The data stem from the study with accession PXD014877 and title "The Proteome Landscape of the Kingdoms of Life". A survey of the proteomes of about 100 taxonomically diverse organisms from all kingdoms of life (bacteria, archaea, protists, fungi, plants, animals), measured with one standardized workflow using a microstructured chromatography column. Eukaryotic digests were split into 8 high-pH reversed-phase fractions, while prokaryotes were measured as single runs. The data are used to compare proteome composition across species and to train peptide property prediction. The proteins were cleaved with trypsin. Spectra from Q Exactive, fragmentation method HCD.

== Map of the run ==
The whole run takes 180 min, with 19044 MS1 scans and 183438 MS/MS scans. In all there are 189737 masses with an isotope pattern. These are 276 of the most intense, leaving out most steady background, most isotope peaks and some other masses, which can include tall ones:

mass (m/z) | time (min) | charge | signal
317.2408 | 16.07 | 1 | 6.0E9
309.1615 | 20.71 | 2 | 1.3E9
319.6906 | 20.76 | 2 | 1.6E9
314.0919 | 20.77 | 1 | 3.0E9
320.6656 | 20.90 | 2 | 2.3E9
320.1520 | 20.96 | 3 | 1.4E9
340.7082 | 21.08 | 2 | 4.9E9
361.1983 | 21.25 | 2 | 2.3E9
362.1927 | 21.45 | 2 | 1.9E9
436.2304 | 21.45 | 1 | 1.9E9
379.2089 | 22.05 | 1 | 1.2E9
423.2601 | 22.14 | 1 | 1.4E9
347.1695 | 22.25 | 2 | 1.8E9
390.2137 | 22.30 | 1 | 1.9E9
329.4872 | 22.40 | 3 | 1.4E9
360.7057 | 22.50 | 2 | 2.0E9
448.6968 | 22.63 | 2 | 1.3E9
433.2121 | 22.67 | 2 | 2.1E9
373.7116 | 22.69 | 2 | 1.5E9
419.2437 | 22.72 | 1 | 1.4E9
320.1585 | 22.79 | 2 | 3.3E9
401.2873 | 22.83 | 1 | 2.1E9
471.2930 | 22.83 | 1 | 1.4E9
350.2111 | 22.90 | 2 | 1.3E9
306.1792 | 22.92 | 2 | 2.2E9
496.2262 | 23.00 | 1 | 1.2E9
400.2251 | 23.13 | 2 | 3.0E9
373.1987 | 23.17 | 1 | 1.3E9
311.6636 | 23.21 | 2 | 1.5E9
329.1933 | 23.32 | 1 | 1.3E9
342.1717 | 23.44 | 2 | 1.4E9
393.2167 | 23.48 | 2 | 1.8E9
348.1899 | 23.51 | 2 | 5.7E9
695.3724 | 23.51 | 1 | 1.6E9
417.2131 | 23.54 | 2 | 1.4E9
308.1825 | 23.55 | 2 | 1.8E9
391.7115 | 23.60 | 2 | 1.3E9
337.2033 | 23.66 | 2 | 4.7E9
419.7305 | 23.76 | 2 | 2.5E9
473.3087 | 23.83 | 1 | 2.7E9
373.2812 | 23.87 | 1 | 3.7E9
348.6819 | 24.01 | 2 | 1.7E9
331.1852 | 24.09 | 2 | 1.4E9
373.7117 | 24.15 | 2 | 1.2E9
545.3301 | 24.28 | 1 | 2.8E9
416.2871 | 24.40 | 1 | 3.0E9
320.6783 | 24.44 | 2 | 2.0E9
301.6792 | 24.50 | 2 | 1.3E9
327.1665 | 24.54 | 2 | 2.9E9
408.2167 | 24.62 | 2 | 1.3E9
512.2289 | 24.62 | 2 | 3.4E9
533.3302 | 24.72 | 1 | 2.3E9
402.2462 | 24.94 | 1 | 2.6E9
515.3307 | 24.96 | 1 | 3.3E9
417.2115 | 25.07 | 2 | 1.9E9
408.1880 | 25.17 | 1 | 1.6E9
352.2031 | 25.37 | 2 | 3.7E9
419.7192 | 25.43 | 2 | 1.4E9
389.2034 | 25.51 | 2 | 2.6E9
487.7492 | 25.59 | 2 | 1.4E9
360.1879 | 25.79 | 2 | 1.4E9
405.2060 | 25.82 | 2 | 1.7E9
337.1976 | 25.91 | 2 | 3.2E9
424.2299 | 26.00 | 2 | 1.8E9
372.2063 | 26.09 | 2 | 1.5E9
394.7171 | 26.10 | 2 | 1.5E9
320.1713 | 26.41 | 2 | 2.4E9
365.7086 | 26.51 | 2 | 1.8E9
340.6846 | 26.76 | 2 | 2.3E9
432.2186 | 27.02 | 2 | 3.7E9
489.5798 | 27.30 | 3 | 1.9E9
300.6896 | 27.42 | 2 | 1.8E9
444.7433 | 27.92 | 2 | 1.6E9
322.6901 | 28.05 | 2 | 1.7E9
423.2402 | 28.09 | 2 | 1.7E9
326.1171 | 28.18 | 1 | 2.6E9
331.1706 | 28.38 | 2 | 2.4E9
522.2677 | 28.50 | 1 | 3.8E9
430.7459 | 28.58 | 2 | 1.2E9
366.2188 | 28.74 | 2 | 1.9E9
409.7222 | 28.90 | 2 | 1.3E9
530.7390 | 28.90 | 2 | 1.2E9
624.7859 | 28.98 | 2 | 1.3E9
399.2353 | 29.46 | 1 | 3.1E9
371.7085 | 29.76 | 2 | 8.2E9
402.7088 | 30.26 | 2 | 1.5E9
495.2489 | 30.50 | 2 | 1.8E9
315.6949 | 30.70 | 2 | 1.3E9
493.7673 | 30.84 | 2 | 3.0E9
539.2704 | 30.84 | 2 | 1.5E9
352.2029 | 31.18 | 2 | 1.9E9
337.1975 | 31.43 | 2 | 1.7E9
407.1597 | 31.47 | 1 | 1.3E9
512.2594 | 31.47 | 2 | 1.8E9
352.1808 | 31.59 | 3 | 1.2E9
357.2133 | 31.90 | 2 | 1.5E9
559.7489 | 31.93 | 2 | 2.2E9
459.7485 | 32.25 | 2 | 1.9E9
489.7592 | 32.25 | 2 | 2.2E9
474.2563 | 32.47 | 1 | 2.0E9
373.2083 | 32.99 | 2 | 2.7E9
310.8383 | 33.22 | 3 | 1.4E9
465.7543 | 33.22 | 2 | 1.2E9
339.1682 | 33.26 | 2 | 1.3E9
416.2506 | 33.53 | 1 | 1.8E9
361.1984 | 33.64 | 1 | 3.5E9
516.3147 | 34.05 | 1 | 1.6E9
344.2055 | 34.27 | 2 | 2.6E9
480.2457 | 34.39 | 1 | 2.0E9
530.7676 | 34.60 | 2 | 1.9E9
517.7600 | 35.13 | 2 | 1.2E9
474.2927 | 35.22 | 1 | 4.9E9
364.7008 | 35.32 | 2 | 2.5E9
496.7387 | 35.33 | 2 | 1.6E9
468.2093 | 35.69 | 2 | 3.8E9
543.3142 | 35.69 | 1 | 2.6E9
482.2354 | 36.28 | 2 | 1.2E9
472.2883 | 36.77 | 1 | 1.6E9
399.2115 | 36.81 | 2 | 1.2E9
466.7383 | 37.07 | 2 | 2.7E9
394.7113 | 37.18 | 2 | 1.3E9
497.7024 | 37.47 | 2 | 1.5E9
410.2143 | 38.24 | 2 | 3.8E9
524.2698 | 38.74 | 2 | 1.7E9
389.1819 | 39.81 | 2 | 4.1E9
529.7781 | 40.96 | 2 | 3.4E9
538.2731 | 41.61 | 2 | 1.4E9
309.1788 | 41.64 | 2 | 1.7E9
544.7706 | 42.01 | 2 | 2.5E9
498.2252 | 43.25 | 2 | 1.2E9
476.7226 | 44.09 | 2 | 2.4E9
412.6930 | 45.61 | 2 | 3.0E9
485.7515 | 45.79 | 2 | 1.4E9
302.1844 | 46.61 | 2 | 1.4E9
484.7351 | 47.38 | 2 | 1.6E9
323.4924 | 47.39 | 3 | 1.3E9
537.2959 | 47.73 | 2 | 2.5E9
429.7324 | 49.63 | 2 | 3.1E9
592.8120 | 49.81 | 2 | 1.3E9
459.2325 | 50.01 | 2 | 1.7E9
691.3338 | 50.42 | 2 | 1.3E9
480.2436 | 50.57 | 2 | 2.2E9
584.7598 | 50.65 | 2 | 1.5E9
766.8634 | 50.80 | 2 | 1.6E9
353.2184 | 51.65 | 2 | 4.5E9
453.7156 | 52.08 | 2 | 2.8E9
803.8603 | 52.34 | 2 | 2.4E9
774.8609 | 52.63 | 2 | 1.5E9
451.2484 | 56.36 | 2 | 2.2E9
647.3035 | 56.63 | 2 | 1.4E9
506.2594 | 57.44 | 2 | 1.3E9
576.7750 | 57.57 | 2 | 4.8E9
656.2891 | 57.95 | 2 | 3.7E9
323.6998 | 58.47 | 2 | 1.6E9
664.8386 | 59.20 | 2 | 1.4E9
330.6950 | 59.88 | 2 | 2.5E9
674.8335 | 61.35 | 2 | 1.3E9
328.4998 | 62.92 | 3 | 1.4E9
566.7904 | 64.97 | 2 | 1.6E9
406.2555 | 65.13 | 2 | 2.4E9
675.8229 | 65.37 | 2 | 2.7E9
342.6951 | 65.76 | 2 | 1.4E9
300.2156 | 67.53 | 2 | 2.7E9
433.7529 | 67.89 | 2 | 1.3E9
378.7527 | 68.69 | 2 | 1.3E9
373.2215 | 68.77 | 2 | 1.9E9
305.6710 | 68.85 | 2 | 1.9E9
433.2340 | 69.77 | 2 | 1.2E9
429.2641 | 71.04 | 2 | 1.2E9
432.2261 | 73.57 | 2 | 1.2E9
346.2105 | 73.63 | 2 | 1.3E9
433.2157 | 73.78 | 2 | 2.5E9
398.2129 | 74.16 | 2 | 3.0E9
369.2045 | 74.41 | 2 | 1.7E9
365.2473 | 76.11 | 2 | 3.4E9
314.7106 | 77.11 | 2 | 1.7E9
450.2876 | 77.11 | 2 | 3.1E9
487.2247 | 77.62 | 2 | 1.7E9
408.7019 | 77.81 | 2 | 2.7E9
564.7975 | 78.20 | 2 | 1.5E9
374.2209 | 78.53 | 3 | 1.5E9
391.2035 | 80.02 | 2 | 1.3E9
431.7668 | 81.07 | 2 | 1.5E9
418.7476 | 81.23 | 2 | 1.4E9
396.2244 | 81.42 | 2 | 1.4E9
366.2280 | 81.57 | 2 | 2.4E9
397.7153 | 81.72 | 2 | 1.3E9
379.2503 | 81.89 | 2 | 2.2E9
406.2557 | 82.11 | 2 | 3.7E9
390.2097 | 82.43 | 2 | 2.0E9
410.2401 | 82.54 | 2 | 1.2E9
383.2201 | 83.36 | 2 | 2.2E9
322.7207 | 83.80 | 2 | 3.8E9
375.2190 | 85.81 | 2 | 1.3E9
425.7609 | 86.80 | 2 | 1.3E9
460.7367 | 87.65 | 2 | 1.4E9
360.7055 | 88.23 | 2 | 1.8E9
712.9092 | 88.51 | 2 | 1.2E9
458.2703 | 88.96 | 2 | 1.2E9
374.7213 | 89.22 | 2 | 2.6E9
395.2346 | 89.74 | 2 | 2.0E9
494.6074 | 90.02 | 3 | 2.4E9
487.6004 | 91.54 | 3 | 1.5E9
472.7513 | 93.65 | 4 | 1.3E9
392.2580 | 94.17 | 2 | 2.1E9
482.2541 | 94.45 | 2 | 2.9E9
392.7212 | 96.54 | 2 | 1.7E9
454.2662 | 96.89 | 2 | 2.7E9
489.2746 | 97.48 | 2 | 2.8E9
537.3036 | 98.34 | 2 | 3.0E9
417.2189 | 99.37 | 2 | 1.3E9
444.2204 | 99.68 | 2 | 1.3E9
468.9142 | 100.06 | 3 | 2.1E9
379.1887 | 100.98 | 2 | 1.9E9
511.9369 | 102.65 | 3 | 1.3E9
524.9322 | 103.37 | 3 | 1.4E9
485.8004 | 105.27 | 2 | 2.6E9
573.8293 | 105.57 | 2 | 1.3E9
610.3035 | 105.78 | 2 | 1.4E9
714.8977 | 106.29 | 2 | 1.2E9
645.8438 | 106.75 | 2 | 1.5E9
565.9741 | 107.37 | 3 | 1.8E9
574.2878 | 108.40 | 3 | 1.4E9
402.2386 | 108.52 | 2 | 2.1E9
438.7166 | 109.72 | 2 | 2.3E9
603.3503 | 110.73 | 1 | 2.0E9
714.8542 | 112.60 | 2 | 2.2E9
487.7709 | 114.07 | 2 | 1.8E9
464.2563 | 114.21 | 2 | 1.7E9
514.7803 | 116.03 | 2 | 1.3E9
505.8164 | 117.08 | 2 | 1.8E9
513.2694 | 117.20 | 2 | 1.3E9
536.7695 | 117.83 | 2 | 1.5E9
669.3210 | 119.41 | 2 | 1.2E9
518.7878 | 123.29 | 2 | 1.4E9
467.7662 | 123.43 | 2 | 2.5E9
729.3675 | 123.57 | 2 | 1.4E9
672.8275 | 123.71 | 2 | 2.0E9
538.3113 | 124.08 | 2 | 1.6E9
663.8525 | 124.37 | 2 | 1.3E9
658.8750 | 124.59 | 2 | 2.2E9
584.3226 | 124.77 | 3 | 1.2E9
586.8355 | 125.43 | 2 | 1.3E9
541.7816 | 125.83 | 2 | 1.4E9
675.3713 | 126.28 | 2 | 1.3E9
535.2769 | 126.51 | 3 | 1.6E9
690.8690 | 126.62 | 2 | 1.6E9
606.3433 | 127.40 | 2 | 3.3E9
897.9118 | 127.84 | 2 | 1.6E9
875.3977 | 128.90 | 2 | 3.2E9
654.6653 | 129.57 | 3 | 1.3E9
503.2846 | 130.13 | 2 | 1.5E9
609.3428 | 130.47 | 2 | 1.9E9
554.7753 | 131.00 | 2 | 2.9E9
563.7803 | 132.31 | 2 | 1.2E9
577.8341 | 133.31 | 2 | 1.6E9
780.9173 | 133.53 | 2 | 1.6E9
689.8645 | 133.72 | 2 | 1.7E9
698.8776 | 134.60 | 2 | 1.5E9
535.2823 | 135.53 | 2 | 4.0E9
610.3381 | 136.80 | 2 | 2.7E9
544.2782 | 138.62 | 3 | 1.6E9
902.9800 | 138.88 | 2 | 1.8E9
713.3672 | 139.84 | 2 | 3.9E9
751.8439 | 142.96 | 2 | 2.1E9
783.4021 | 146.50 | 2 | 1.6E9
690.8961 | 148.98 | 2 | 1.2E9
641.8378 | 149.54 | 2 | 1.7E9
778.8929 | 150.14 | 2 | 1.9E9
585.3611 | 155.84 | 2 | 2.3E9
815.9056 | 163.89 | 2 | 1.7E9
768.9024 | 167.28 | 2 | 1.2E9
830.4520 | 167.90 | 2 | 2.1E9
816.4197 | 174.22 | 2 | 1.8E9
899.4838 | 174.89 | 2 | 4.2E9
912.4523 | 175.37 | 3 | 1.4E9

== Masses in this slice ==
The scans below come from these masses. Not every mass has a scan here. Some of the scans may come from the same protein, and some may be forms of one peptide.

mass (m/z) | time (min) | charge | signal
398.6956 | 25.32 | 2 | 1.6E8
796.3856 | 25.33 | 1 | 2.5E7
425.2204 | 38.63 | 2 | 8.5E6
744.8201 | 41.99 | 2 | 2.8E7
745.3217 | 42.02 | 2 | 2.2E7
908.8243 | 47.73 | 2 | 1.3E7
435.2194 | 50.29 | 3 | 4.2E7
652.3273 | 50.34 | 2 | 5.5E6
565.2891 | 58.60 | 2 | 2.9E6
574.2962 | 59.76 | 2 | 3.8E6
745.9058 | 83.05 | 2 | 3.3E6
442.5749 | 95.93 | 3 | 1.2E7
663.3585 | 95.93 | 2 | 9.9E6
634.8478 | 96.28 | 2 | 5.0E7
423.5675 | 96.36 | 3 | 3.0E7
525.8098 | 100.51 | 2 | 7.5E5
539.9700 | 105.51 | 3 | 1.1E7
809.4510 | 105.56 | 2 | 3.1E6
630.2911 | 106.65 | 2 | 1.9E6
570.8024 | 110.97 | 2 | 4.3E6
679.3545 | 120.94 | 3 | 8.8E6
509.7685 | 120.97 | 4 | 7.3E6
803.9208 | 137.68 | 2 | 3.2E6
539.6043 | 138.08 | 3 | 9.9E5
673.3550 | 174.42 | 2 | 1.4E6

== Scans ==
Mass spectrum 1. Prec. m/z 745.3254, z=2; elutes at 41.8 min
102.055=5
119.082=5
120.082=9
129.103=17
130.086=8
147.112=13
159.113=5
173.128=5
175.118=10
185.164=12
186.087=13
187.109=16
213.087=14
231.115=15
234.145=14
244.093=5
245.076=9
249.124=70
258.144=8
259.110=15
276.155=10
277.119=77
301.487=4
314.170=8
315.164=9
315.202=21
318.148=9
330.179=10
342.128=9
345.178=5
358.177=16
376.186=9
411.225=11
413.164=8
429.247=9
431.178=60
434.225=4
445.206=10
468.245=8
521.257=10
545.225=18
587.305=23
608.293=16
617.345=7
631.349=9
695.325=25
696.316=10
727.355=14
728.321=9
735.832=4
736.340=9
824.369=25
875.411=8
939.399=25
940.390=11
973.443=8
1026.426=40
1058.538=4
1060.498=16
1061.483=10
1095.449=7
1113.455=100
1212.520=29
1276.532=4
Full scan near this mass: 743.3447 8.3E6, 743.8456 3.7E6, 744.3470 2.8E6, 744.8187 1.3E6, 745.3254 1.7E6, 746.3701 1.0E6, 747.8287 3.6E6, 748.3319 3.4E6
What each peak is: {"y1 +K": 147.11, "y2 +S": 234.15, "y4 +AE": 434.23, "y5 +S": 521.26, "y6 +S": 608.29, "y7 +S": 695.33, "y8 +E": 824.37, "y9 +D": 939.40, "y10 +S": 1026.43, "y11 +S": 1113.46, "y12 +V": 1212.52, "b2 +EF": 277.12, "b3 +V": 376.19, "y1-H2O": 129.10, "y1-NH3": 130.09, "y3-H2O": 345.18, "y11-H2O": 1095.45, "b2-H2O": 259.11, "b3-H2O": 358.18, "b4-H2O": 445.21, "a1": 102.06, "a2": 249.12, "internal-VS-CO": 159.11, "internal-VS": 187.11, "internal-DE": 245.08, "Imm-F": 120.08}
Peptide call: EFVSSDESSSAESK with an M+1 precursor
Est. probability: 0.99

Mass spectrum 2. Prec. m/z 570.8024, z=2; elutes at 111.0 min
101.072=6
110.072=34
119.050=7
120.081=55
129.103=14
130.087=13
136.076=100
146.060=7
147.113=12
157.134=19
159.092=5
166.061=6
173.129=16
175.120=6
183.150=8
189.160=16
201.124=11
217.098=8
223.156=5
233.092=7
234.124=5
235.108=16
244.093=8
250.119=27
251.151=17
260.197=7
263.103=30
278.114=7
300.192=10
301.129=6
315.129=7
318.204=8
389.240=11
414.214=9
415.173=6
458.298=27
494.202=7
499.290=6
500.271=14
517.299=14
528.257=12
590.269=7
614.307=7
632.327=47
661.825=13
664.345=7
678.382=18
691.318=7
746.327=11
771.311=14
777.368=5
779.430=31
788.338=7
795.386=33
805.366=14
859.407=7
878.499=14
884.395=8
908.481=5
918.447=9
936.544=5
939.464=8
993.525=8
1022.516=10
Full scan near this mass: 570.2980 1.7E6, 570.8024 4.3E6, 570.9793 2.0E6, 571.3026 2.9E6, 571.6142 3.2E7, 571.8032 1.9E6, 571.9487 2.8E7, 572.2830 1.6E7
What each peak is: {"y1 +K": 147.11, "y2 +L": 260.20, "y4 +PT": 458.30, "y6 +GY": 678.38, "y7 +T": 779.43, "y8 +V": 878.50, "y9 +D": 993.53, "b2 +FD": 263.10, "y1-H2O": 129.10, "y1-NH3": 130.09, "a2": 235.11, "Imm-F": 120.08, "Imm-Y": 136.08}
Peptide call: FDVTGYPTLK
Est. probability: 0.99

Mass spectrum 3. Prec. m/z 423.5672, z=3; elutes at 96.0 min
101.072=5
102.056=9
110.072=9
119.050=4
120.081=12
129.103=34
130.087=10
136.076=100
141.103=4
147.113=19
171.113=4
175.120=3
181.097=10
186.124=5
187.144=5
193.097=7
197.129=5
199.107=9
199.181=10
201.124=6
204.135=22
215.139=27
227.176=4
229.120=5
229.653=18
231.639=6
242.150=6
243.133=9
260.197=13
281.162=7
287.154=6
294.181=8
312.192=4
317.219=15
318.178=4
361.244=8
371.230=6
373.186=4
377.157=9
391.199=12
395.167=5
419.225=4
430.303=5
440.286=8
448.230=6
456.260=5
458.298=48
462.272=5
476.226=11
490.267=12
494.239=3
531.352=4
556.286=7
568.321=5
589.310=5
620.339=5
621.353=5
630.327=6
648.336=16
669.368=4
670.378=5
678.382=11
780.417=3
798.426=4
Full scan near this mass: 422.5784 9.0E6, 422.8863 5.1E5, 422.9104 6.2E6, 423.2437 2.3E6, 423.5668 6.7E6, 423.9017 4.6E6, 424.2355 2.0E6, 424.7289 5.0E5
Against scan 2, this peptide measures about 128.09 Da heavier. The peaks in common include scan 2's y1, y2, y4 and y6. Moved by the same mass: that scan's b2 to 391.20 (b3 here).
What each peak is: {"y1 +K": 147.11, "y2 +L": 260.20, "y3 +T": 361.24, "y4 +P": 458.30, "y4++": 229.65, "y6 +GY": 678.38, "b3 +KFD": 391.20, "b4 +V": 490.27, "b6 +TG": 648.34, "y1-H2O": 129.10, "y1-NH3": 130.09, "y4-H2O": 440.29, "b3-H2O": 373.19, "b5-H2O++": 287.15, "b6-H2O": 630.33, "a4": 462.27, "a6": 620.34, "internal-PT-CO": 171.11, "internal-PT-H2O": 181.10, "internal-TL-CO": 187.14, "internal-TL-H2O": 197.13, "internal-PT": 199.11, "internal-VT": 201.12, "internal-TL": 215.14, "internal-PTL-H2O": 294.18, "internal-PTL": 312.19, "Imm-F": 120.08, "Imm-Y": 136.08}
Peptide call: KFDVTGYPTLK
Est. probability: 0.99

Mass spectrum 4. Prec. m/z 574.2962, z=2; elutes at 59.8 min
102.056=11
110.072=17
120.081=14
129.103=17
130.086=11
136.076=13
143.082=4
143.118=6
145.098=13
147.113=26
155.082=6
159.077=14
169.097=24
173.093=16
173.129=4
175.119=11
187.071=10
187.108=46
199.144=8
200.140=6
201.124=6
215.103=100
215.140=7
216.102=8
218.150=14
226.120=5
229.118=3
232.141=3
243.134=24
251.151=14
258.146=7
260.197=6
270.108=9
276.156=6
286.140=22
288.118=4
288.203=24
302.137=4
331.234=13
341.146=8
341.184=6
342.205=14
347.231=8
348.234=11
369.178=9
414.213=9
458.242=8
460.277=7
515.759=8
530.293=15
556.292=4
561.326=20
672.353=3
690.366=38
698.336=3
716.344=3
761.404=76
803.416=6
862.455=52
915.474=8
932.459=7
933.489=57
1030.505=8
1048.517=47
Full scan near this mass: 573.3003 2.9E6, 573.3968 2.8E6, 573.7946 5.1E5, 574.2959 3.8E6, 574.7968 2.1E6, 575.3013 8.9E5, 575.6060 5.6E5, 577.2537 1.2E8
What each peak is: {"y1 +K": 147.11, "y2 +A": 218.15, "y3 +L": 331.23, "y4 +E": 460.28, "y5 +T": 561.33, "y6 +E": 690.37, "y7 +A": 761.40, "y8 +T": 862.46, "y9 +A": 933.49, "y10 +D": 1048.52, "b2 +VD": 215.10, "b3 +A": 286.14, "y1-H2O": 129.10, "y1-NH3": 130.09, "y2-H2O": 200.14, "y2-NH3": 201.12, "y6-H2O": 672.35, "y9-H2O": 915.47, "y9-H2O++": 458.24, "y10-H2O": 1030.51, "y10-H2O++": 515.76, "b4-H2O": 369.18, "a2": 187.11, "a3": 258.15, "internal-AT-CO": 145.10, "internal-AT-H2O": 155.08, "internal-DA-CO": 159.08, "internal-AT": 173.09, "internal-DA": 187.07, "internal-EL-CO": 215.14, "internal-EL": 243.13, "internal-DAT-H2O": 270.11, "internal-DAT": 288.12, "internal-TAE": 302.14, "Imm-E": 102.06}
Peptide call: VDATAETELAK
Est. probability: 0.99

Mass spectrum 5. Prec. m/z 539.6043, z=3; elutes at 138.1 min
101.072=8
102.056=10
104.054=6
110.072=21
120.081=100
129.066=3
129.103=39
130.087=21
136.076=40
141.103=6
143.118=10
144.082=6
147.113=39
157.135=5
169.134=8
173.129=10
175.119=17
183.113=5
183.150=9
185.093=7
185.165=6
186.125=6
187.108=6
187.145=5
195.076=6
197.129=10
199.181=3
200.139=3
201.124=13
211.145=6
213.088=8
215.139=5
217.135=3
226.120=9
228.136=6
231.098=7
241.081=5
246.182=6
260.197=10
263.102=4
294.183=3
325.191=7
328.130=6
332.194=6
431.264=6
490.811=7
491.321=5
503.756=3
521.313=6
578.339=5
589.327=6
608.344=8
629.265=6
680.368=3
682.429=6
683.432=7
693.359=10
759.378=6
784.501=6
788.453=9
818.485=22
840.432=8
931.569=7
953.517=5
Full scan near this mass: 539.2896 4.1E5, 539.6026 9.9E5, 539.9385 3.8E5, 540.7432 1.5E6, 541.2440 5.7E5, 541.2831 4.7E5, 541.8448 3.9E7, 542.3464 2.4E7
What each peak is: {"y1 +K": 147.11, "y3 +NA": 332.19, "y4 +V": 431.26, "y5 +F": 578.34, "y6 +D": 693.36, "y7 +F": 840.43, "y8 +L": 953.52, "y1-H2O": 129.10, "y1-NH3": 130.09, "y2-H2O": 200.14, "y2-NH3": 201.12, "y10-H2O++": 589.33, "b2-H2O": 241.08, "b6-H2O": 759.38, "a1": 102.06, "a2": 231.10, "internal-FD": 263.10, "Imm-F": 120.08, "Imm-Y": 136.08}
Peptide call: EEYGK[Carbamidomethyl]LFDFVNAK
Est. probability: 0.65
Also possible: other - 0.35

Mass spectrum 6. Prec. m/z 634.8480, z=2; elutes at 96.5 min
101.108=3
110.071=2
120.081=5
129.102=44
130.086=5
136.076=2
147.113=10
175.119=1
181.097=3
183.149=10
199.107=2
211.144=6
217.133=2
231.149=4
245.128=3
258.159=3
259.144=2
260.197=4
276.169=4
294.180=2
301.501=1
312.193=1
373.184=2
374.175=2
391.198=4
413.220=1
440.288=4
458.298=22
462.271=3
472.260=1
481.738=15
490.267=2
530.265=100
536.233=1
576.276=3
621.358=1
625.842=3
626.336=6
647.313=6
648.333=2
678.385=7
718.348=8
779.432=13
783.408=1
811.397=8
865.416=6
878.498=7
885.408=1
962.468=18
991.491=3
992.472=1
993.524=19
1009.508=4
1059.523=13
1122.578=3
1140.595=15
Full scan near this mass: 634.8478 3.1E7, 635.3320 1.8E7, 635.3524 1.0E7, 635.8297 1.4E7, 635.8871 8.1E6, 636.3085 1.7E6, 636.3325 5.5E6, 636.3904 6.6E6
Same neutral mass as scan 3, in a different charge state and at about the same time. Recurring here: that scan's b3, b4, b6, y1, y2, y4 and y6.
What each peak is: {"y1 +K": 147.11, "y2 +L": 260.20, "y4 +PT": 458.30, "y5 +Y": 621.36, "y6 +G": 678.39, "y7 +T": 779.43, "y8 +V": 878.50, "y9 +D": 993.52, "y10 +F": 1140.60, "b2 +KF": 276.17, "b3 +D": 391.20, "b4 +V": 490.27, "b6 +TG": 648.33, "b7 +Y": 811.40, "b9 +PT": 1009.51, "b10 +L": 1122.58, "y1-H2O": 129.10, "y1-NH3": 130.09, "y4-H2O": 440.29, "b2-H2O": 258.16, "b2-NH3": 259.14, "b3-H2O": 373.18, "b3-NH3": 374.18, "b4-H2O": 472.26, "b9-H2O": 991.49, "b9-NH3": 992.47, "a1": 101.11, "a4": 462.27, "a7": 783.41, "precursor-H2O++": 625.84, "precursor-NH3++": 626.34, "internal-PTL-H2O": 294.18, "internal-PTL": 312.19, "Imm-F": 120.08, "Imm-Y": 136.08}
Peptide call: KFDVTGYPTLK
Est. probability: 0.99

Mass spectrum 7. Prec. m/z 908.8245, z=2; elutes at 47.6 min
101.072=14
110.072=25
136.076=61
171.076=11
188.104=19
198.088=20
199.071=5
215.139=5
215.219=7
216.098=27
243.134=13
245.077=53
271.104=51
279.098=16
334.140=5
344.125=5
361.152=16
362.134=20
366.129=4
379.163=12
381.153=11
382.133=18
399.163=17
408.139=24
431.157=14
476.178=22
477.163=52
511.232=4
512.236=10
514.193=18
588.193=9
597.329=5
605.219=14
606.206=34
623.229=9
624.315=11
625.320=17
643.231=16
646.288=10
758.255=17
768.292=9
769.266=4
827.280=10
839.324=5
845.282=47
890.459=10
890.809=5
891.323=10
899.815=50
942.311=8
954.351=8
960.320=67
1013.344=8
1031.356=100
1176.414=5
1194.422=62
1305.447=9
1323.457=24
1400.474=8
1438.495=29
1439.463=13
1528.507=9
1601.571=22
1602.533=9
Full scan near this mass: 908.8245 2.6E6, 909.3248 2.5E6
What each peak is: {"y2 +HD": 271.10, "y3 +Q": 399.16, "y4 +D": 514.19, "y5 +E": 643.23, "y6 +D": 758.26, "y7 +S": 845.28, "y8 +D": 960.32, "y9 +A": 1031.36, "y10 +Y": 1194.42, "y11 +E": 1323.46, "y12 +D": 1438.50, "y13 +Y": 1601.57, "b2 +QS": 216.10, "b3 +Y": 379.16, "b5 +DE": 623.23, "y3-H2O": 381.15, "y3-NH3": 382.13, "y7-H2O": 827.28, "y8-H2O": 942.31, "y9-H2O": 1013.34, "y10-H2O": 1176.41, "y11-H2O": 1305.45, "b2-H2O": 198.09, "b2-NH3": 199.07, "b3-H2O": 361.15, "b3-NH3": 362.13, "b4-H2O": 476.18, "b4-NH3": 477.16, "b5-H2O": 605.22, "b5-NH3": 606.21, "b6-H2O": 768.29, "b6-NH3": 769.27, "b7-H2O": 839.32, "b8-H2O": 954.35, "b12-H2O": 1400.47, "a1": 101.07, "a2": 188.10, "precursor-H2O++": 899.82, "internal-DE": 245.08, "internal-YD": 279.10, "internal-SYD": 366.13, "internal-YDE": 408.14, "Imm-H": 110.07, "Imm-Y": 136.08}
Peptide call: QSYDEYADSDEDQHD
Est. probability: 0.99

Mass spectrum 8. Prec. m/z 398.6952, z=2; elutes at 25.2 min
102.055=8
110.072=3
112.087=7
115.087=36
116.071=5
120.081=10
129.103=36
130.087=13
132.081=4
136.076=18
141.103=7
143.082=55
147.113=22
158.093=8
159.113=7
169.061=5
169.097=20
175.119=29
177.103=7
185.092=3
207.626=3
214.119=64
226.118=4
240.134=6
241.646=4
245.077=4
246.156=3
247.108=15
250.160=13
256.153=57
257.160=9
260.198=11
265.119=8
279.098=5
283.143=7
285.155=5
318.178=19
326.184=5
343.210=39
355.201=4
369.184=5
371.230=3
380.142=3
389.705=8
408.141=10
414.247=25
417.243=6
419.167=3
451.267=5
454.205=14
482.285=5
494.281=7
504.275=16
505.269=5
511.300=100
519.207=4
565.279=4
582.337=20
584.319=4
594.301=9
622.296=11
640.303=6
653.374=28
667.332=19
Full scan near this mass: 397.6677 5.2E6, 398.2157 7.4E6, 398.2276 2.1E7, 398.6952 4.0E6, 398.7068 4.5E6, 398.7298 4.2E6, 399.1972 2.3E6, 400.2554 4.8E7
What each peak is: {"y1 +K": 147.11, "y3 +GN": 318.18, "y4 +V": 417.24, "y5 +S": 504.28, "y6 +Y": 667.33, "b3 +EYS": 380.14, "y1-H2O": 129.10, "y1-NH3": 130.09, "a1": 102.06, "a2": 265.12, "Imm-Y": 136.08}
Peptide call: EYSVGNK
Est. probability: 0.90

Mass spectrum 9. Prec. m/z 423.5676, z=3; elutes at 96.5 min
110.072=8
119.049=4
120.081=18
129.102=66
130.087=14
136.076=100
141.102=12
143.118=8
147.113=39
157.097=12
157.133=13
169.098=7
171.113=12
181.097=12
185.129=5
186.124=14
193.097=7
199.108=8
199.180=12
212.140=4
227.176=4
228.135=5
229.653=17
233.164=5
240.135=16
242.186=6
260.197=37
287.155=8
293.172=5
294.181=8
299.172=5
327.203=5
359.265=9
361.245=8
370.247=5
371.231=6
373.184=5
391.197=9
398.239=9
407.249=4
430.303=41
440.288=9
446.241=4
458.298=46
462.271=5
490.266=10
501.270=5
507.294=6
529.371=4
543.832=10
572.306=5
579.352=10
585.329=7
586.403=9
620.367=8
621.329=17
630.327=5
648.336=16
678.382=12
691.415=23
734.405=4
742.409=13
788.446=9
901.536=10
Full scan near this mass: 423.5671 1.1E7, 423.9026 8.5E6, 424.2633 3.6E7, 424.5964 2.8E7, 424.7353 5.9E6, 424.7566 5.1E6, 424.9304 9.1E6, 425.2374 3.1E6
The same neutral mass as scan 6, in a different charge state and at about the same time. Shared peaks include that scan's b3, b4, b6, y1, y2, y4 and y6.
What each peak is: {"y1 +K": 147.11, "y2 +L": 260.20, "y3 +T": 361.25, "y4 +P": 458.30, "y4++": 229.65, "y6 +GY": 678.38, "b3 +KFD": 391.20, "b4 +V": 490.27, "b6 +TG": 648.34, "y1-H2O": 129.10, "y1-NH3": 130.09, "y2-H2O": 242.19, "y4-H2O": 440.29, "b3-H2O": 373.18, "b5-H2O++": 287.16, "b6-H2O": 630.33, "a4": 462.27, "internal-PT-CO": 171.11, "internal-PT-H2O": 181.10, "internal-PT": 199.11, "Imm-F": 120.08, "Imm-Y": 136.08}
Peptide call: KFDVTGYPTLK
Est. probability: 0.99

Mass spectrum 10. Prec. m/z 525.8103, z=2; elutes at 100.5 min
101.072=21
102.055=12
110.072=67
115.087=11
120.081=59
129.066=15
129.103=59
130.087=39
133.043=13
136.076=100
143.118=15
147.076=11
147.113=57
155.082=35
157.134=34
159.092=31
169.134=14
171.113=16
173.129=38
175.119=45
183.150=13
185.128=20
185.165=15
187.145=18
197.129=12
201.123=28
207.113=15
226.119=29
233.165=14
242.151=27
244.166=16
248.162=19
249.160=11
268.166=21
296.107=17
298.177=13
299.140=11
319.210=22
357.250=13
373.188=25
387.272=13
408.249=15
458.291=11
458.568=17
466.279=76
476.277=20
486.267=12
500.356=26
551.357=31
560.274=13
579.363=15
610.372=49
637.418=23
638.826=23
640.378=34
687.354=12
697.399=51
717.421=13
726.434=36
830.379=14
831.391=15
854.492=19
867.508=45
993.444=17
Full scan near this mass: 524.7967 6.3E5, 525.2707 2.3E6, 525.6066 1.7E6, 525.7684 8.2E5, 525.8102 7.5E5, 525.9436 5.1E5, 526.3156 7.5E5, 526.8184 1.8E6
What each peak is: {"y1 +R": 175.12, "y4 +PPP": 466.28, "y5 +I": 579.36, "y6 +F": 726.43, "y7 +Q": 854.49, "y8++ +P": 476.28, "b2 +VP": 197.13, "a2": 169.13, "Imm-Q": 101.07, "Imm-F": 120.08}
Peptide call: VPQFIPPPR
Est. probability: 0.99

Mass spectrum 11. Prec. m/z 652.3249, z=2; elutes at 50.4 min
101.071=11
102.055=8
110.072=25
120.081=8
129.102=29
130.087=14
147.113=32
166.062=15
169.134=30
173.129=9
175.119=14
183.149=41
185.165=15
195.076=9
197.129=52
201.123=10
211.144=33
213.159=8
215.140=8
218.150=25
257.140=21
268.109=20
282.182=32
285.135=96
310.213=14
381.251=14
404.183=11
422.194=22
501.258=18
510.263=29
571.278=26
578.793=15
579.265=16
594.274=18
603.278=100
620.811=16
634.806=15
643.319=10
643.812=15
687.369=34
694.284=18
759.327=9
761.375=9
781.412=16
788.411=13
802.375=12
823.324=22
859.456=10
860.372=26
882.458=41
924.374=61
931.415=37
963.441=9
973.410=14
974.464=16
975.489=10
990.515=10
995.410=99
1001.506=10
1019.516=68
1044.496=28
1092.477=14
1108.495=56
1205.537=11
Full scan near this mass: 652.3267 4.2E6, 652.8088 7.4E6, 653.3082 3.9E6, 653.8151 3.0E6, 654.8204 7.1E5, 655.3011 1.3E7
What each peak is: {"y1 +K": 147.11, "y2 +A": 218.15, "y7": 781.41, "y8 +T": 882.46, "y9 +H": 1019.52, "y9++": 510.26, "y10++ +H": 578.79, "b2 +FH": 285.14, "b3 +H": 422.19, "b8": 973.41, "y1-H2O": 129.10, "y1-NH3": 130.09, "y2-NH3": 201.12, "y9-H2O": 1001.51, "y9-H2O++": 501.26, "b3-H2O": 404.18, "a2": 257.14, "precursor-H2O++": 643.32, "precursor-NH3++": 643.81, "Imm-E": 102.06, "Imm-H": 110.07, "Imm-F": 120.08}
Peptide call: FHHTFSSEIAK
Est. probability: 0.99
Probable second peptide in the scan: VPLATEDEM[Oxidation]QR (2+, m/z 652.81): y1 175.12, b2 197.13, b3 310.21, b4 381.25, y5 694.28, y6 823.32, y7 924.37, y8 995.41, y9 1108.50

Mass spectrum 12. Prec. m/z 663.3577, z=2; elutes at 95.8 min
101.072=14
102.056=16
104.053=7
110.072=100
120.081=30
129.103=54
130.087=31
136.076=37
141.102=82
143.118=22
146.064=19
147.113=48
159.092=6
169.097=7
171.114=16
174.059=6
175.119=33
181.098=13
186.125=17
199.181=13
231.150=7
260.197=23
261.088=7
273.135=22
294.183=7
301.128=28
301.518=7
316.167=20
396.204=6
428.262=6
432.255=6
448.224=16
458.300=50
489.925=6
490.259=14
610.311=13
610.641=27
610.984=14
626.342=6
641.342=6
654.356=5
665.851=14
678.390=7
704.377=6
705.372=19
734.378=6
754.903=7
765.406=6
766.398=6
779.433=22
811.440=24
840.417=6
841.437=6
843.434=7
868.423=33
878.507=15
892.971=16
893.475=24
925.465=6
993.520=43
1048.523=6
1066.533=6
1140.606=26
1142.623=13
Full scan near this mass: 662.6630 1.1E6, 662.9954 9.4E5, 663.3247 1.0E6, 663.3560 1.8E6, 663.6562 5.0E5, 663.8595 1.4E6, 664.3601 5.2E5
Compared with scan 6, this peptide measures about 57.02 Da heavier. The peaks in common include that scan's y1, y2, y4, y6, y7, y8, y9 and y10. Moved by the same mass: that scan's b3 to 448.22, b7 to 868.42, b9 to 1066.53.
What each peak is: {"y1 +K": 147.11, "y2 +L": 260.20, "y4 +PT": 458.30, "y6 +GY": 678.39, "y7 +T": 779.43, "y8 +V": 878.51, "y9 +D": 993.52, "y10 +F": 1140.61, "b3 +K[Carbamidomethyl]FD": 448.22, "b6 +VTG": 705.37, "b7 +Y": 868.42, "b9 +PT": 1066.53, "y1-H2O": 129.10, "y1-NH3": 130.09, "b2-NH3": 316.17, "b9-H2O": 1048.52, "precursor-H2O++": 654.36, "Imm-F": 120.08, "Imm-Y": 136.08}
Peptide call: K[Carbamidomethyl]FDVTGYPTLK
Est. probability: 0.80
Also possible: [Carbamidomethyl]-KFDVTGYPTLK - 0.10
The fragments leave the site open.

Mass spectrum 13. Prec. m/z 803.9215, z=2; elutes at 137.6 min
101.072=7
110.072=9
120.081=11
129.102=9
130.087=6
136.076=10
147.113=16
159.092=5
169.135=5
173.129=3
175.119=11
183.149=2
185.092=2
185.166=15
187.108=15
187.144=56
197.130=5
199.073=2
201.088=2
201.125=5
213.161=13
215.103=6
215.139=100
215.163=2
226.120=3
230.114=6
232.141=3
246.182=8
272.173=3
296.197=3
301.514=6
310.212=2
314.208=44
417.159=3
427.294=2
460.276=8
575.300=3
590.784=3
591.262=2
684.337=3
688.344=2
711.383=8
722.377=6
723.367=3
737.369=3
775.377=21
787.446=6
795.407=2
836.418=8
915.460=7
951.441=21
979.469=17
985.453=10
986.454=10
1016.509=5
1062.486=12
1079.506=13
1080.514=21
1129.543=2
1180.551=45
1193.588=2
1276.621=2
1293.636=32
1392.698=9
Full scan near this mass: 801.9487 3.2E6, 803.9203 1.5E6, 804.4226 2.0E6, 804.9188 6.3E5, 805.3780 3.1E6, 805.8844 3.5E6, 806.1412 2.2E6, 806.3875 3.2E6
What each peak is: {"y1 +K": 147.11, "y2 +V": 246.18, "y4 +DV": 460.28, "y5 +D": 575.30, "y6 +F": 722.38, "y7 +N": 836.42, "y8 +D": 951.44, "y9 +Q": 1079.51, "y10 +T": 1180.55, "y10++": 590.78, "y11 +L": 1293.64, "y12 +V": 1392.70, "b2 +TL": 215.14, "b3 +V": 314.21, "b4 +L": 427.29, "y1-H2O": 129.10, "y1-NH3": 130.09, "y9-NH3": 1062.49, "y11-NH3": 1276.62, "y12-NH3++": 688.34, "b2-H2O": 197.13, "b3-H2O": 296.20, "b10-H2O": 1129.54, "a2": 187.14, "precursor-NH3++": 795.41, "internal-LV-CO": 185.17, "internal-DV-CO": 187.11, "internal-LV": 213.16, "internal-DV": 215.10, "internal-TQ": 230.11, "Imm-Q": 101.07, "Imm-F": 120.08}
Peptide call: TLVLTQDNFDDVVK
Est. probability: 0.99

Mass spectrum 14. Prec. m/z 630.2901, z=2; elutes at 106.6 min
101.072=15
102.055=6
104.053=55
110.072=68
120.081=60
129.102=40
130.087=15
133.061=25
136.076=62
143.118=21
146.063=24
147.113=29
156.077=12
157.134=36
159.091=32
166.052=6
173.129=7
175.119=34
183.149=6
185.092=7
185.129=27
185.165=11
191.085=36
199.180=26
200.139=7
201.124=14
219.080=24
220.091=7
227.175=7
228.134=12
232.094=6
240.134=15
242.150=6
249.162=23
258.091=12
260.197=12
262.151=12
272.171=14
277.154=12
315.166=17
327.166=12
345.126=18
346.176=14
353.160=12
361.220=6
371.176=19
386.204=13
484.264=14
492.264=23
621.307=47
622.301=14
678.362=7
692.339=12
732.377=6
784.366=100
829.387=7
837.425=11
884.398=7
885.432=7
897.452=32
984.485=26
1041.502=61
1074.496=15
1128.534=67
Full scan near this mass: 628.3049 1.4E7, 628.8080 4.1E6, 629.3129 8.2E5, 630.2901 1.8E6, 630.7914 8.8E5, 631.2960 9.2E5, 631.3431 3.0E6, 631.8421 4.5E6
What each peak is: {"y1 +R": 175.12, "y2 +S": 262.15, "y3 +V": 361.22, "y4 +M": 492.26, "y5 +E": 621.31, "y6 +Y": 784.37, "y7 +L": 897.45, "y8 +S": 984.49, "y9 +G": 1041.50, "y10 +S": 1128.53, "b2 +MS": 219.08, "b3-H2O": 258.09, "b4-H2O": 345.13, "a2": 191.09, "internal-SL-CO": 173.13, "internal-SL": 201.12, "internal-SGS": 232.09, "internal-LY-CO": 249.16, "internal-LY": 277.15, "Imm-E": 102.06, "Imm-M": 104.05, "Imm-Y": 136.08}
Peptide call: MSGSLYEMVSR
Est. probability: 0.99

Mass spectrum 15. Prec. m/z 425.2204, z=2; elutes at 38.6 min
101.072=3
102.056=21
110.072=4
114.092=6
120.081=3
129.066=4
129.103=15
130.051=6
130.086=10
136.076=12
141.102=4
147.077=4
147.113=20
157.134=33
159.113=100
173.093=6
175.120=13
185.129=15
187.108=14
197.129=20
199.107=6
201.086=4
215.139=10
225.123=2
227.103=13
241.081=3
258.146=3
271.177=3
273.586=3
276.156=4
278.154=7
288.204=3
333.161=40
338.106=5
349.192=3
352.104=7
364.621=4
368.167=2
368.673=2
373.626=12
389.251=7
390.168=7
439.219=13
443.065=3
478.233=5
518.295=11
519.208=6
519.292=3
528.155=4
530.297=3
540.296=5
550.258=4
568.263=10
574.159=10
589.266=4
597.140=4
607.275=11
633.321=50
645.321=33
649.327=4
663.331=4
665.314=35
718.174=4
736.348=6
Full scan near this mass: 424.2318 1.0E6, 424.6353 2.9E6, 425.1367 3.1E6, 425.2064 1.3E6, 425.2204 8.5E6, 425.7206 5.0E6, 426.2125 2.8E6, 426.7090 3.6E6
What each peak is: {"y1 +K": 147.11, "y2 +E": 276.16, "y3 +Y": 439.22, "y4 +E": 568.26, "y5 +P": 665.31, "y5++": 333.16, "y6 +A": 736.35, "b2 +LA": 185.13, "y1-H2O": 129.10, "y1-NH3": 130.09, "y2-H2O": 258.15, "a2": 157.13, "internal-PEY": 390.17, "internal-PEYE": 519.21, "Imm-E": 102.06, "Imm-Y": 136.08}
Peptide call: LAPEYEK
Est. probability: 0.95

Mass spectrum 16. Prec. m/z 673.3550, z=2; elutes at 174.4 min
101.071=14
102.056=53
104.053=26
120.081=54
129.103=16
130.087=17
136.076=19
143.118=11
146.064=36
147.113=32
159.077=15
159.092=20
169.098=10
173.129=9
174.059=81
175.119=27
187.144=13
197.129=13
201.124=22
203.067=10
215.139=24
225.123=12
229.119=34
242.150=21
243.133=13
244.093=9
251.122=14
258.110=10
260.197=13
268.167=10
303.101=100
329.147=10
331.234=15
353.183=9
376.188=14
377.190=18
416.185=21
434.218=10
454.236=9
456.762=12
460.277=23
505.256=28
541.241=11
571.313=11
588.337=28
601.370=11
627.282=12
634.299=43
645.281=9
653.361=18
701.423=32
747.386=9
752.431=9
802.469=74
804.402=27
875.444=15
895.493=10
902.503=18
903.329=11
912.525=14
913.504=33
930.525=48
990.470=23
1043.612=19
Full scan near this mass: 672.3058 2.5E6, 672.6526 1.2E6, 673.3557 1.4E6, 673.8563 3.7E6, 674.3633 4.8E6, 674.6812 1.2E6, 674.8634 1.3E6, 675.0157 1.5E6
What each peak is: {"y1 +K": 147.11, "y2 +L": 260.20, "y3 +A": 331.23, "y4 +E": 460.28, "y5 +Q": 588.34, "y6 +L": 701.42, "y7 +T": 802.47, "y8 +Q": 930.53, "y9 +L": 1043.61, "b1 +[Acetyl]-M": 174.06, "b2 +E": 303.10, "b3 +L": 416.19, "y1-H2O": 129.10, "y1-NH3": 130.09, "y5-NH3": 571.31, "y8-H2O": 912.53, "y8-NH3": 913.50, "y8-H2O++": 456.76, "b5-H2O": 627.28, "a1": 146.06, "internal-TL-CO": 187.14, "internal-TL-H2O": 197.13, "internal-TL": 215.14, "internal-EL-H2O": 225.12, "internal-LQ": 242.15, "internal-EL": 243.13, "internal-QE": 258.11, "internal-QEA": 329.15, "Imm-Q": 101.07, "Imm-E": 102.06, "Imm-M": 104.05}
Peptide call: [Acetyl]-MELQTLQEALK
Est. probability: 0.99

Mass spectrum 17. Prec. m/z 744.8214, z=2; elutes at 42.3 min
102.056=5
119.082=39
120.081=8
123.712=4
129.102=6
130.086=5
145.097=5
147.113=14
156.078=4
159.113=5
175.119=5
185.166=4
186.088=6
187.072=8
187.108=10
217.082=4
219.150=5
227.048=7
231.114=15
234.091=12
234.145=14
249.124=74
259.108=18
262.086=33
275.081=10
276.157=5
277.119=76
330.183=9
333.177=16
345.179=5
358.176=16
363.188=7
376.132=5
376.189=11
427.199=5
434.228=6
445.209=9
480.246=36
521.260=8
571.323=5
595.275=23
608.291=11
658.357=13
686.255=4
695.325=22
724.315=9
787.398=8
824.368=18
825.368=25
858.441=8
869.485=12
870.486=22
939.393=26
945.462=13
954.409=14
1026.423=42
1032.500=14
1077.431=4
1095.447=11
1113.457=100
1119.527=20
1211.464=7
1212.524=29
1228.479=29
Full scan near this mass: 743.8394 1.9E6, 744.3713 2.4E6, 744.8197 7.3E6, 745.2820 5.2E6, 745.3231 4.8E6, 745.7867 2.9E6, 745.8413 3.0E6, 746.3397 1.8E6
What each peak is: {"y1 +K": 147.11, "y2 +S": 234.15, "y3 +E": 363.19, "y4 +A": 434.23, "y5 +S": 521.26, "y6 +S": 608.29, "y7 +S": 695.33, "y8 +E": 824.37, "y9 +D": 939.39, "y10 +S": 1026.42, "y11 +S": 1113.46, "y12 +V": 1212.52, "b2 +EF": 277.12, "b3 +V": 376.19, "y1-H2O": 129.10, "y1-NH3": 130.09, "y3-H2O": 345.18, "y11-H2O": 1095.45, "b2-H2O": 259.11, "b3-H2O": 358.18, "b4-H2O": 445.21, "a1": 102.06, "a2": 249.12, "internal-VS-CO": 159.11, "internal-VS": 187.11, "internal-ES": 217.08, "Imm-F": 120.08}
Peptide call: EFVSSDESSSAESK
Est. probability: 0.99

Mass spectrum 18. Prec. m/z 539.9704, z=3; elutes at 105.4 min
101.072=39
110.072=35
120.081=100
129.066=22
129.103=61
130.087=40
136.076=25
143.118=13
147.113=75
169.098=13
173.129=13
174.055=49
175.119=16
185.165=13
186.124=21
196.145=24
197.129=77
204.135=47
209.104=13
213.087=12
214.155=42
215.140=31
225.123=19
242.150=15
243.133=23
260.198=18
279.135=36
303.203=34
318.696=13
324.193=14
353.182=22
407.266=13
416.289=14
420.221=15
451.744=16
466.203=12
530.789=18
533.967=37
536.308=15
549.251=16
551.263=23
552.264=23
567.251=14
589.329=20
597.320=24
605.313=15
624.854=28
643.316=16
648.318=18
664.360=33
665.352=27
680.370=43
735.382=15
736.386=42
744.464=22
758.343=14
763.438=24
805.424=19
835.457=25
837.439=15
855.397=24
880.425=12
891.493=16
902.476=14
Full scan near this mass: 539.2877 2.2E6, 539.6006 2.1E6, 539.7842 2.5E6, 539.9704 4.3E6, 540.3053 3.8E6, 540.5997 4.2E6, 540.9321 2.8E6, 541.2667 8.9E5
What each peak is: {"y1 +K": 147.11, "y2 +L": 260.20, "y3 +F": 407.27, "y3++": 204.14, "y4 +E": 536.31, "y5 +Q": 664.36, "y6 +V": 763.44, "y7 +Q": 891.49, "y9++ +TK[Carbamidomethyl]": 589.33, "y10++ +A": 624.85, "b2 +QI": 242.15, "y1-H2O": 129.10, "y1-NH3": 130.09, "y11-NH3++": 680.37, "b2-NH3": 225.12, "b3-NH3": 353.18, "b10-H2O++": 597.32, "a1": 101.07, "a2": 214.16, "precursor-H2O+++": 533.97, "Imm-F": 120.08}
Peptide call: QIQATK[Carbamidomethyl]QVQEFLK
Est. probability: 0.75
Also possible: other - 0.25

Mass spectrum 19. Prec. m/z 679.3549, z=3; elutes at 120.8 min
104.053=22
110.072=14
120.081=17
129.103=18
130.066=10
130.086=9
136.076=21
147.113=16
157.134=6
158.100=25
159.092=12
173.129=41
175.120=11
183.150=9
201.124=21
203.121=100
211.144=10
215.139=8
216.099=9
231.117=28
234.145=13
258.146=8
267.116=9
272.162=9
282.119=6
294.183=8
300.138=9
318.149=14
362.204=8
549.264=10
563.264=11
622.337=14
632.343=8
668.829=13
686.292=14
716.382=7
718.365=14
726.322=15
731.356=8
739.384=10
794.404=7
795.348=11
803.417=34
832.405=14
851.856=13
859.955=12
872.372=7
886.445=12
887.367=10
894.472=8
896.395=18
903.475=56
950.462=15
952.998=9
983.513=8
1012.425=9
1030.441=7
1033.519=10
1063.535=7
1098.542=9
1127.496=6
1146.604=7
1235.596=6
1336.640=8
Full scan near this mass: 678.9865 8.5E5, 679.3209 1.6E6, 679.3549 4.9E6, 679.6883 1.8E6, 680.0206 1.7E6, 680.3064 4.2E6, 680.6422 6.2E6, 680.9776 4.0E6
What each peak is: {"y1 +K": 147.11, "y2 +S": 234.15, "y3 +Q": 362.20, "y8": 983.51, "y9 +D": 1098.54, "y10 +H": 1235.60, "y11 +T": 1336.64, "y11++": 668.83, "y12++ +V": 718.37, "y14++ +GL": 803.42, "y15++ +L": 859.96, "y16++ +S": 903.48, "y17++ +V": 953.00, "b2 +MV": 231.12, "b3 +S": 318.15, "y1-H2O": 129.10, "y1-NH3": 130.09, "y14-H2O++": 794.40, "y16-H2O++": 894.47, "b3-H2O": 300.14, "a2": 203.12, "internal-SL-CO": 173.13, "internal-SL": 201.12, "internal-QS": 216.10, "internal-SLG": 258.15, "Imm-M": 104.05, "Imm-H": 110.07}
Peptide call: MVSLGLVTHDHLEEIQSK
Est. probability: 0.99

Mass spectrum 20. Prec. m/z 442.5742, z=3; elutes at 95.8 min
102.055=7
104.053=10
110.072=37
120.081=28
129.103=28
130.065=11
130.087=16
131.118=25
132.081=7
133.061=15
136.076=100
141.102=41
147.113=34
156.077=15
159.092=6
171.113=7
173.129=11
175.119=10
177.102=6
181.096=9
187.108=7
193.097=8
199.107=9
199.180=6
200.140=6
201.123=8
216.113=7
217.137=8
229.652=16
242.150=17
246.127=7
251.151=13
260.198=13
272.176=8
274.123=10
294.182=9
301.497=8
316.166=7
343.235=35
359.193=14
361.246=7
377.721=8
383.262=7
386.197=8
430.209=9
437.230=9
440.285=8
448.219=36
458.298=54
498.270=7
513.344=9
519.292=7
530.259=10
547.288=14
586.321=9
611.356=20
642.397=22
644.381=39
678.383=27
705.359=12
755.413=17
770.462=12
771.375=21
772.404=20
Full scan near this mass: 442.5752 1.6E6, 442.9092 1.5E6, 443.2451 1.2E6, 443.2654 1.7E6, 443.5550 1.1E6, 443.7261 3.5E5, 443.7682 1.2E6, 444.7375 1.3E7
What each peak is: {"y1 +K": 147.11, "y2 +L": 260.20, "y3 +T": 361.25, "y4 +P": 458.30, "y4++": 229.65, "y6 +GY": 678.38, "b3 +K[Carbamidomethyl]FD": 448.22, "b4 +V": 547.29, "b6 +TG": 705.36, "y1-H2O": 129.10, "y1-NH3": 130.09, "y3-H2O": 343.24, "y4-H2O": 440.29, "b2-NH3": 316.17, "b3-H2O": 430.21, "b4-NH3": 530.26, "a4": 519.29, "internal-PT-CO": 171.11, "internal-VT-CO": 173.13, "internal-PT-H2O": 181.10, "internal-PT": 199.11, "internal-VT": 201.12, "Imm-F": 120.08, "Imm-Y": 136.08}
Peptide call: K[Carbamidomethyl]FDVTGYPTLK
Est. probability: 0.45
Also possible: [Carbamidomethyl]-KFDVTGYPTLK - 0.30; other - 0.25
The fragments leave the site open.

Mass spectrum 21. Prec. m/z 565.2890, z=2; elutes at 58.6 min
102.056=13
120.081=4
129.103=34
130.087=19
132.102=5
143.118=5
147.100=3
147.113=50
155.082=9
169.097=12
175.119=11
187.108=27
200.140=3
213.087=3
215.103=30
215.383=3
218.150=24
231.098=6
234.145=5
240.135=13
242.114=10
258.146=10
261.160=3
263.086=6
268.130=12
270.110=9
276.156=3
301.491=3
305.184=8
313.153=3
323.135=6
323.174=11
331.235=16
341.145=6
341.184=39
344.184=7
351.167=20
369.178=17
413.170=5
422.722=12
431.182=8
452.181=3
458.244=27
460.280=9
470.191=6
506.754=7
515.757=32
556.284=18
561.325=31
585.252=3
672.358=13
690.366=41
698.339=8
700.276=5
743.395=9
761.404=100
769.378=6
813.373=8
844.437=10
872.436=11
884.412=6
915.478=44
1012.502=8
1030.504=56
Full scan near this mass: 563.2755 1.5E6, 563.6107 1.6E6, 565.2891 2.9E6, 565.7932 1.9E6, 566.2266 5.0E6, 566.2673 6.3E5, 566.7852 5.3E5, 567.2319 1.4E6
Compared with scan 4, this peptide measures about 18.01 Da lighter. The peaks in common include that scan's b2, y1, y2, y3, y4, y5, y6 and y7. Shifted by that mass: that scan's y8 to 844.44, y9 to 915.48, y10 to 1030.50.
What each peak is: {"y1 +K": 147.11, "y2 +A": 218.15, "y3 +L": 331.24, "y4 +E": 460.28, "y5 +T": 561.33, "y6 +E": 690.37, "y7 +A": 761.40, "y8 +T[Dehydrated]": 844.44, "y8++": 422.72, "y9 +A": 915.48, "y9++": 458.24, "y10 +D": 1030.50, "y10++": 515.76, "b2 +VD": 215.10, "b4 +AT[Dehydrated]": 369.18, "y1-H2O": 129.10, "y1-NH3": 130.09, "y2-H2O": 200.14, "y6-H2O": 672.36, "y7-H2O": 743.40, "y10-H2O": 1012.50, "y10-H2O++": 506.75, "b3-H2O": 268.13, "b4-H2O": 351.17, "a2": 187.11, "a3": 258.15, "a4": 341.18, "precursor-H2O++": 556.28, "internal-AT[Dehydrated]": 155.08, "internal-ET-H2O": 213.09, "internal-ET": 231.10, "internal-DAT[Dehydrated]": 270.11, "internal-DAT[Dehydrated]A": 341.15, "internal-TEL": 344.18, "Imm-E": 102.06}
Peptide call: VDAT[Dehydrated]AETELAK
Est. probability: 0.90

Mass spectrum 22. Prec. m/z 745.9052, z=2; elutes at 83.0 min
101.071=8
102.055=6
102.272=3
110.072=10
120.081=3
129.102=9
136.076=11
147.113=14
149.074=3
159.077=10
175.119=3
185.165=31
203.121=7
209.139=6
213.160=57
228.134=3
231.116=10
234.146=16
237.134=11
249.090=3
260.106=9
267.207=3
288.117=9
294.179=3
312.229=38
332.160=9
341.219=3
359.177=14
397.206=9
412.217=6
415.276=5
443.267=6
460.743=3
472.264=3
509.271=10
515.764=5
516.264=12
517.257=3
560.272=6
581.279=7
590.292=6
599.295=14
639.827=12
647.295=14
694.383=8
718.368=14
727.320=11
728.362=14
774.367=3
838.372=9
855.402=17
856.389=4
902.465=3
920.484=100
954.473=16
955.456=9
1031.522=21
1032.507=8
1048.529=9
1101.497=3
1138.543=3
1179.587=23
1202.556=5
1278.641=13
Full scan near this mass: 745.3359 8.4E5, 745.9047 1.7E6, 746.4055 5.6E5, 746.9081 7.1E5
What each peak is: {"y1 +K": 147.11, "y2 +S": 234.15, "y4 +FQ": 509.27, "y5 +K[Carbamidomethyl]": 694.38, "y6++ +E": 412.22, "y7 +P": 920.48, "y7++": 460.74, "y8 +Q": 1048.53, "y9 +M": 1179.59, "y9++": 590.29, "y10 +V": 1278.64, "y10++": 639.83, "b2 +LV": 213.16, "b3 +V": 312.23, "b4 +M": 443.27, "y1-H2O": 129.10, "y7-H2O": 902.47, "y8-NH3": 1031.52, "y8-H2O++": 515.76, "y8-NH3++": 516.26, "y9-H2O++": 581.28, "a2": 185.17, "internal-VM-CO": 203.12, "internal-VM": 231.12, "internal-MQ": 260.11, "internal-VMQ": 359.18, "Imm-Q": 101.07, "Imm-E": 102.06, "Imm-F": 120.08}
Peptide call: LVVMQPEK[Carbamidomethyl]FQSK
Est. probability: 0.75
Also possible: other - 0.25

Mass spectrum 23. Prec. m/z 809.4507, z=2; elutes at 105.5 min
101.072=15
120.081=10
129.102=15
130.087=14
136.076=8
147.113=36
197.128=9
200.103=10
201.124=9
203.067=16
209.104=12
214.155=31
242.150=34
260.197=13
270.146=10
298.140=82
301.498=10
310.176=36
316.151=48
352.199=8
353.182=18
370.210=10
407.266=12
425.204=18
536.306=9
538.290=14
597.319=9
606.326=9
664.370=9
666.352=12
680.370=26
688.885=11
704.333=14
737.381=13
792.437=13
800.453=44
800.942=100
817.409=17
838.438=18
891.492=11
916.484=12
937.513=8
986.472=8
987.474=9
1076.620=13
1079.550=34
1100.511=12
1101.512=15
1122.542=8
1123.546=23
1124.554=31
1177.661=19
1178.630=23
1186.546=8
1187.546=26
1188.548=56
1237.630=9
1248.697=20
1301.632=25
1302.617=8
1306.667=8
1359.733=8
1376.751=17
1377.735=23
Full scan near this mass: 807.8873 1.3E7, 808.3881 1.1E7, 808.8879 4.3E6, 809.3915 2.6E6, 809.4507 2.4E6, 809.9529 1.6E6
What each peak is: {"y1 +K": 147.11, "y2 +L": 260.20, "y3 +F": 407.27, "y4 +E": 536.31, "y5 +Q": 664.37, "y7 +QV": 891.49, "y8 +K[Carbamidomethyl]": 1076.62, "y9 +T": 1177.66, "y10 +A": 1248.70, "y11 +Q": 1376.75, "y11++": 688.89, "b2 +QI": 242.15, "b3 +Q": 370.21, "b10++": 606.33, "y1-H2O": 129.10, "y1-NH3": 130.09, "y11-NH3": 1359.73, "y11-NH3++": 680.37, "b3-H2O": 352.20, "b3-NH3": 353.18, "b7-NH3": 838.44, "b8-NH3": 937.51, "b10-H2O++": 597.32, "a1": 101.07, "a2": 214.16, "precursor-H2O++": 800.45, "precursor-NH3++": 800.94, "internal-QA": 200.10, "Imm-F": 120.08}
Peptide call: QIQATK[Carbamidomethyl]QVQEFLK
Est. probability: 0.90

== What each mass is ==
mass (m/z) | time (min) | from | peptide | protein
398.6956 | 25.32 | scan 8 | EYSVGNK | SSRP1 (or a close relative)
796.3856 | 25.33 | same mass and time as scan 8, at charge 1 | EYSVGNK | SSRP1 (or a close relative)
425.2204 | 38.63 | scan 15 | LAPEYEK | PDIA4 (or a close relative)
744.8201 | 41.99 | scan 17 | EFVSSDESSSAESK | SSRP1
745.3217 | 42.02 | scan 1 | EFVSSDESSSAESK with an M+1 precursor | SSRP1
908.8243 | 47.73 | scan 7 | QSYDEYADSDEDQHD | SSRP1
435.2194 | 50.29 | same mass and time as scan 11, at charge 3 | FHHTFSSEIAK | PDIA4
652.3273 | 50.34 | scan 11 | FHHTFSSEIAK | PDIA4
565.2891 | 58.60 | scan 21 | VDAT[Dehydrated]AETELAK | PDIA4
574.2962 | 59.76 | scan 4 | VDATAETELAK | PDIA4
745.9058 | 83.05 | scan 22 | LVVMQPEK[Carbamidomethyl]FQSK (uncertain) | PDIA4, if the peptide is right
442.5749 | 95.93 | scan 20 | K[Carbamidomethyl]FDVTGYPTLK (only a guess) | PDIA4, if the peptide is right
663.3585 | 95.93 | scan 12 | K[Carbamidomethyl]FDVTGYPTLK (site uncertain) | PDIA4
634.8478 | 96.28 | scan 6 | KFDVTGYPTLK | PDIA4
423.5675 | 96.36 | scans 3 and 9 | KFDVTGYPTLK | PDIA4
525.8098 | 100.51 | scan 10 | VPQFIPPPR | PHF21A
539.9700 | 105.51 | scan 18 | QIQATK[Carbamidomethyl]QVQEFLK (uncertain) | PDIA4, if the peptide is right
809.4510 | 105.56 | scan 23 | QIQATK[Carbamidomethyl]QVQEFLK | PDIA4
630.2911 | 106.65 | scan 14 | MSGSLYEMVSR | SSRP1
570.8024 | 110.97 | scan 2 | FDVTGYPTLK | PDIA4
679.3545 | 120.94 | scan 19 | MVSLGLVTHDHLEEIQSK | PHF21A
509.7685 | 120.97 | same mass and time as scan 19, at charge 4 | MVSLGLVTHDHLEEIQSK | PHF21A
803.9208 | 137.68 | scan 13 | TLVLTQDNFDDVVK | PDIA4
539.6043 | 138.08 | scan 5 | EEYGK[Carbamidomethyl]LFDFVNAK (uncertain) | SSRP1, if the peptide is right
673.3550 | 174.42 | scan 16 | [Acetyl]-MELQTLQEALK | PHF21A

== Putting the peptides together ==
- Scans 1, 7, 8, 14 and 17: 4 peptides of FACT complex subunit SSRP1 (SSRP1, Q04678). These scans cover residues 306-316, 436-450, 611-617 and 669-682 of its 706 residues. 1 of the peptides could also come from a close relative. Scan 5 may belong here too.
- Scans 2, 3, 4, 6, 9, 11, 12, 13, 15, 21 and 23: 7 peptides of Protein disulfide-isomerase A4 (PDIA4, A0A8V0XTG7). These scans cover residues 175-188, 208-214, 231-252, 285-297 and 332-342 of its 642 residues. 1 of the peptides could also come from a close relative. Scans 18, 20 and 22 may belong here too.
- Scans 10, 16 and 19: 3 peptides of PHD finger protein 21A (PHF21A, Q96BD5, Homo sapiens). These scans cover residues 1-11, 215-223 and 369-386 of its 680 residues.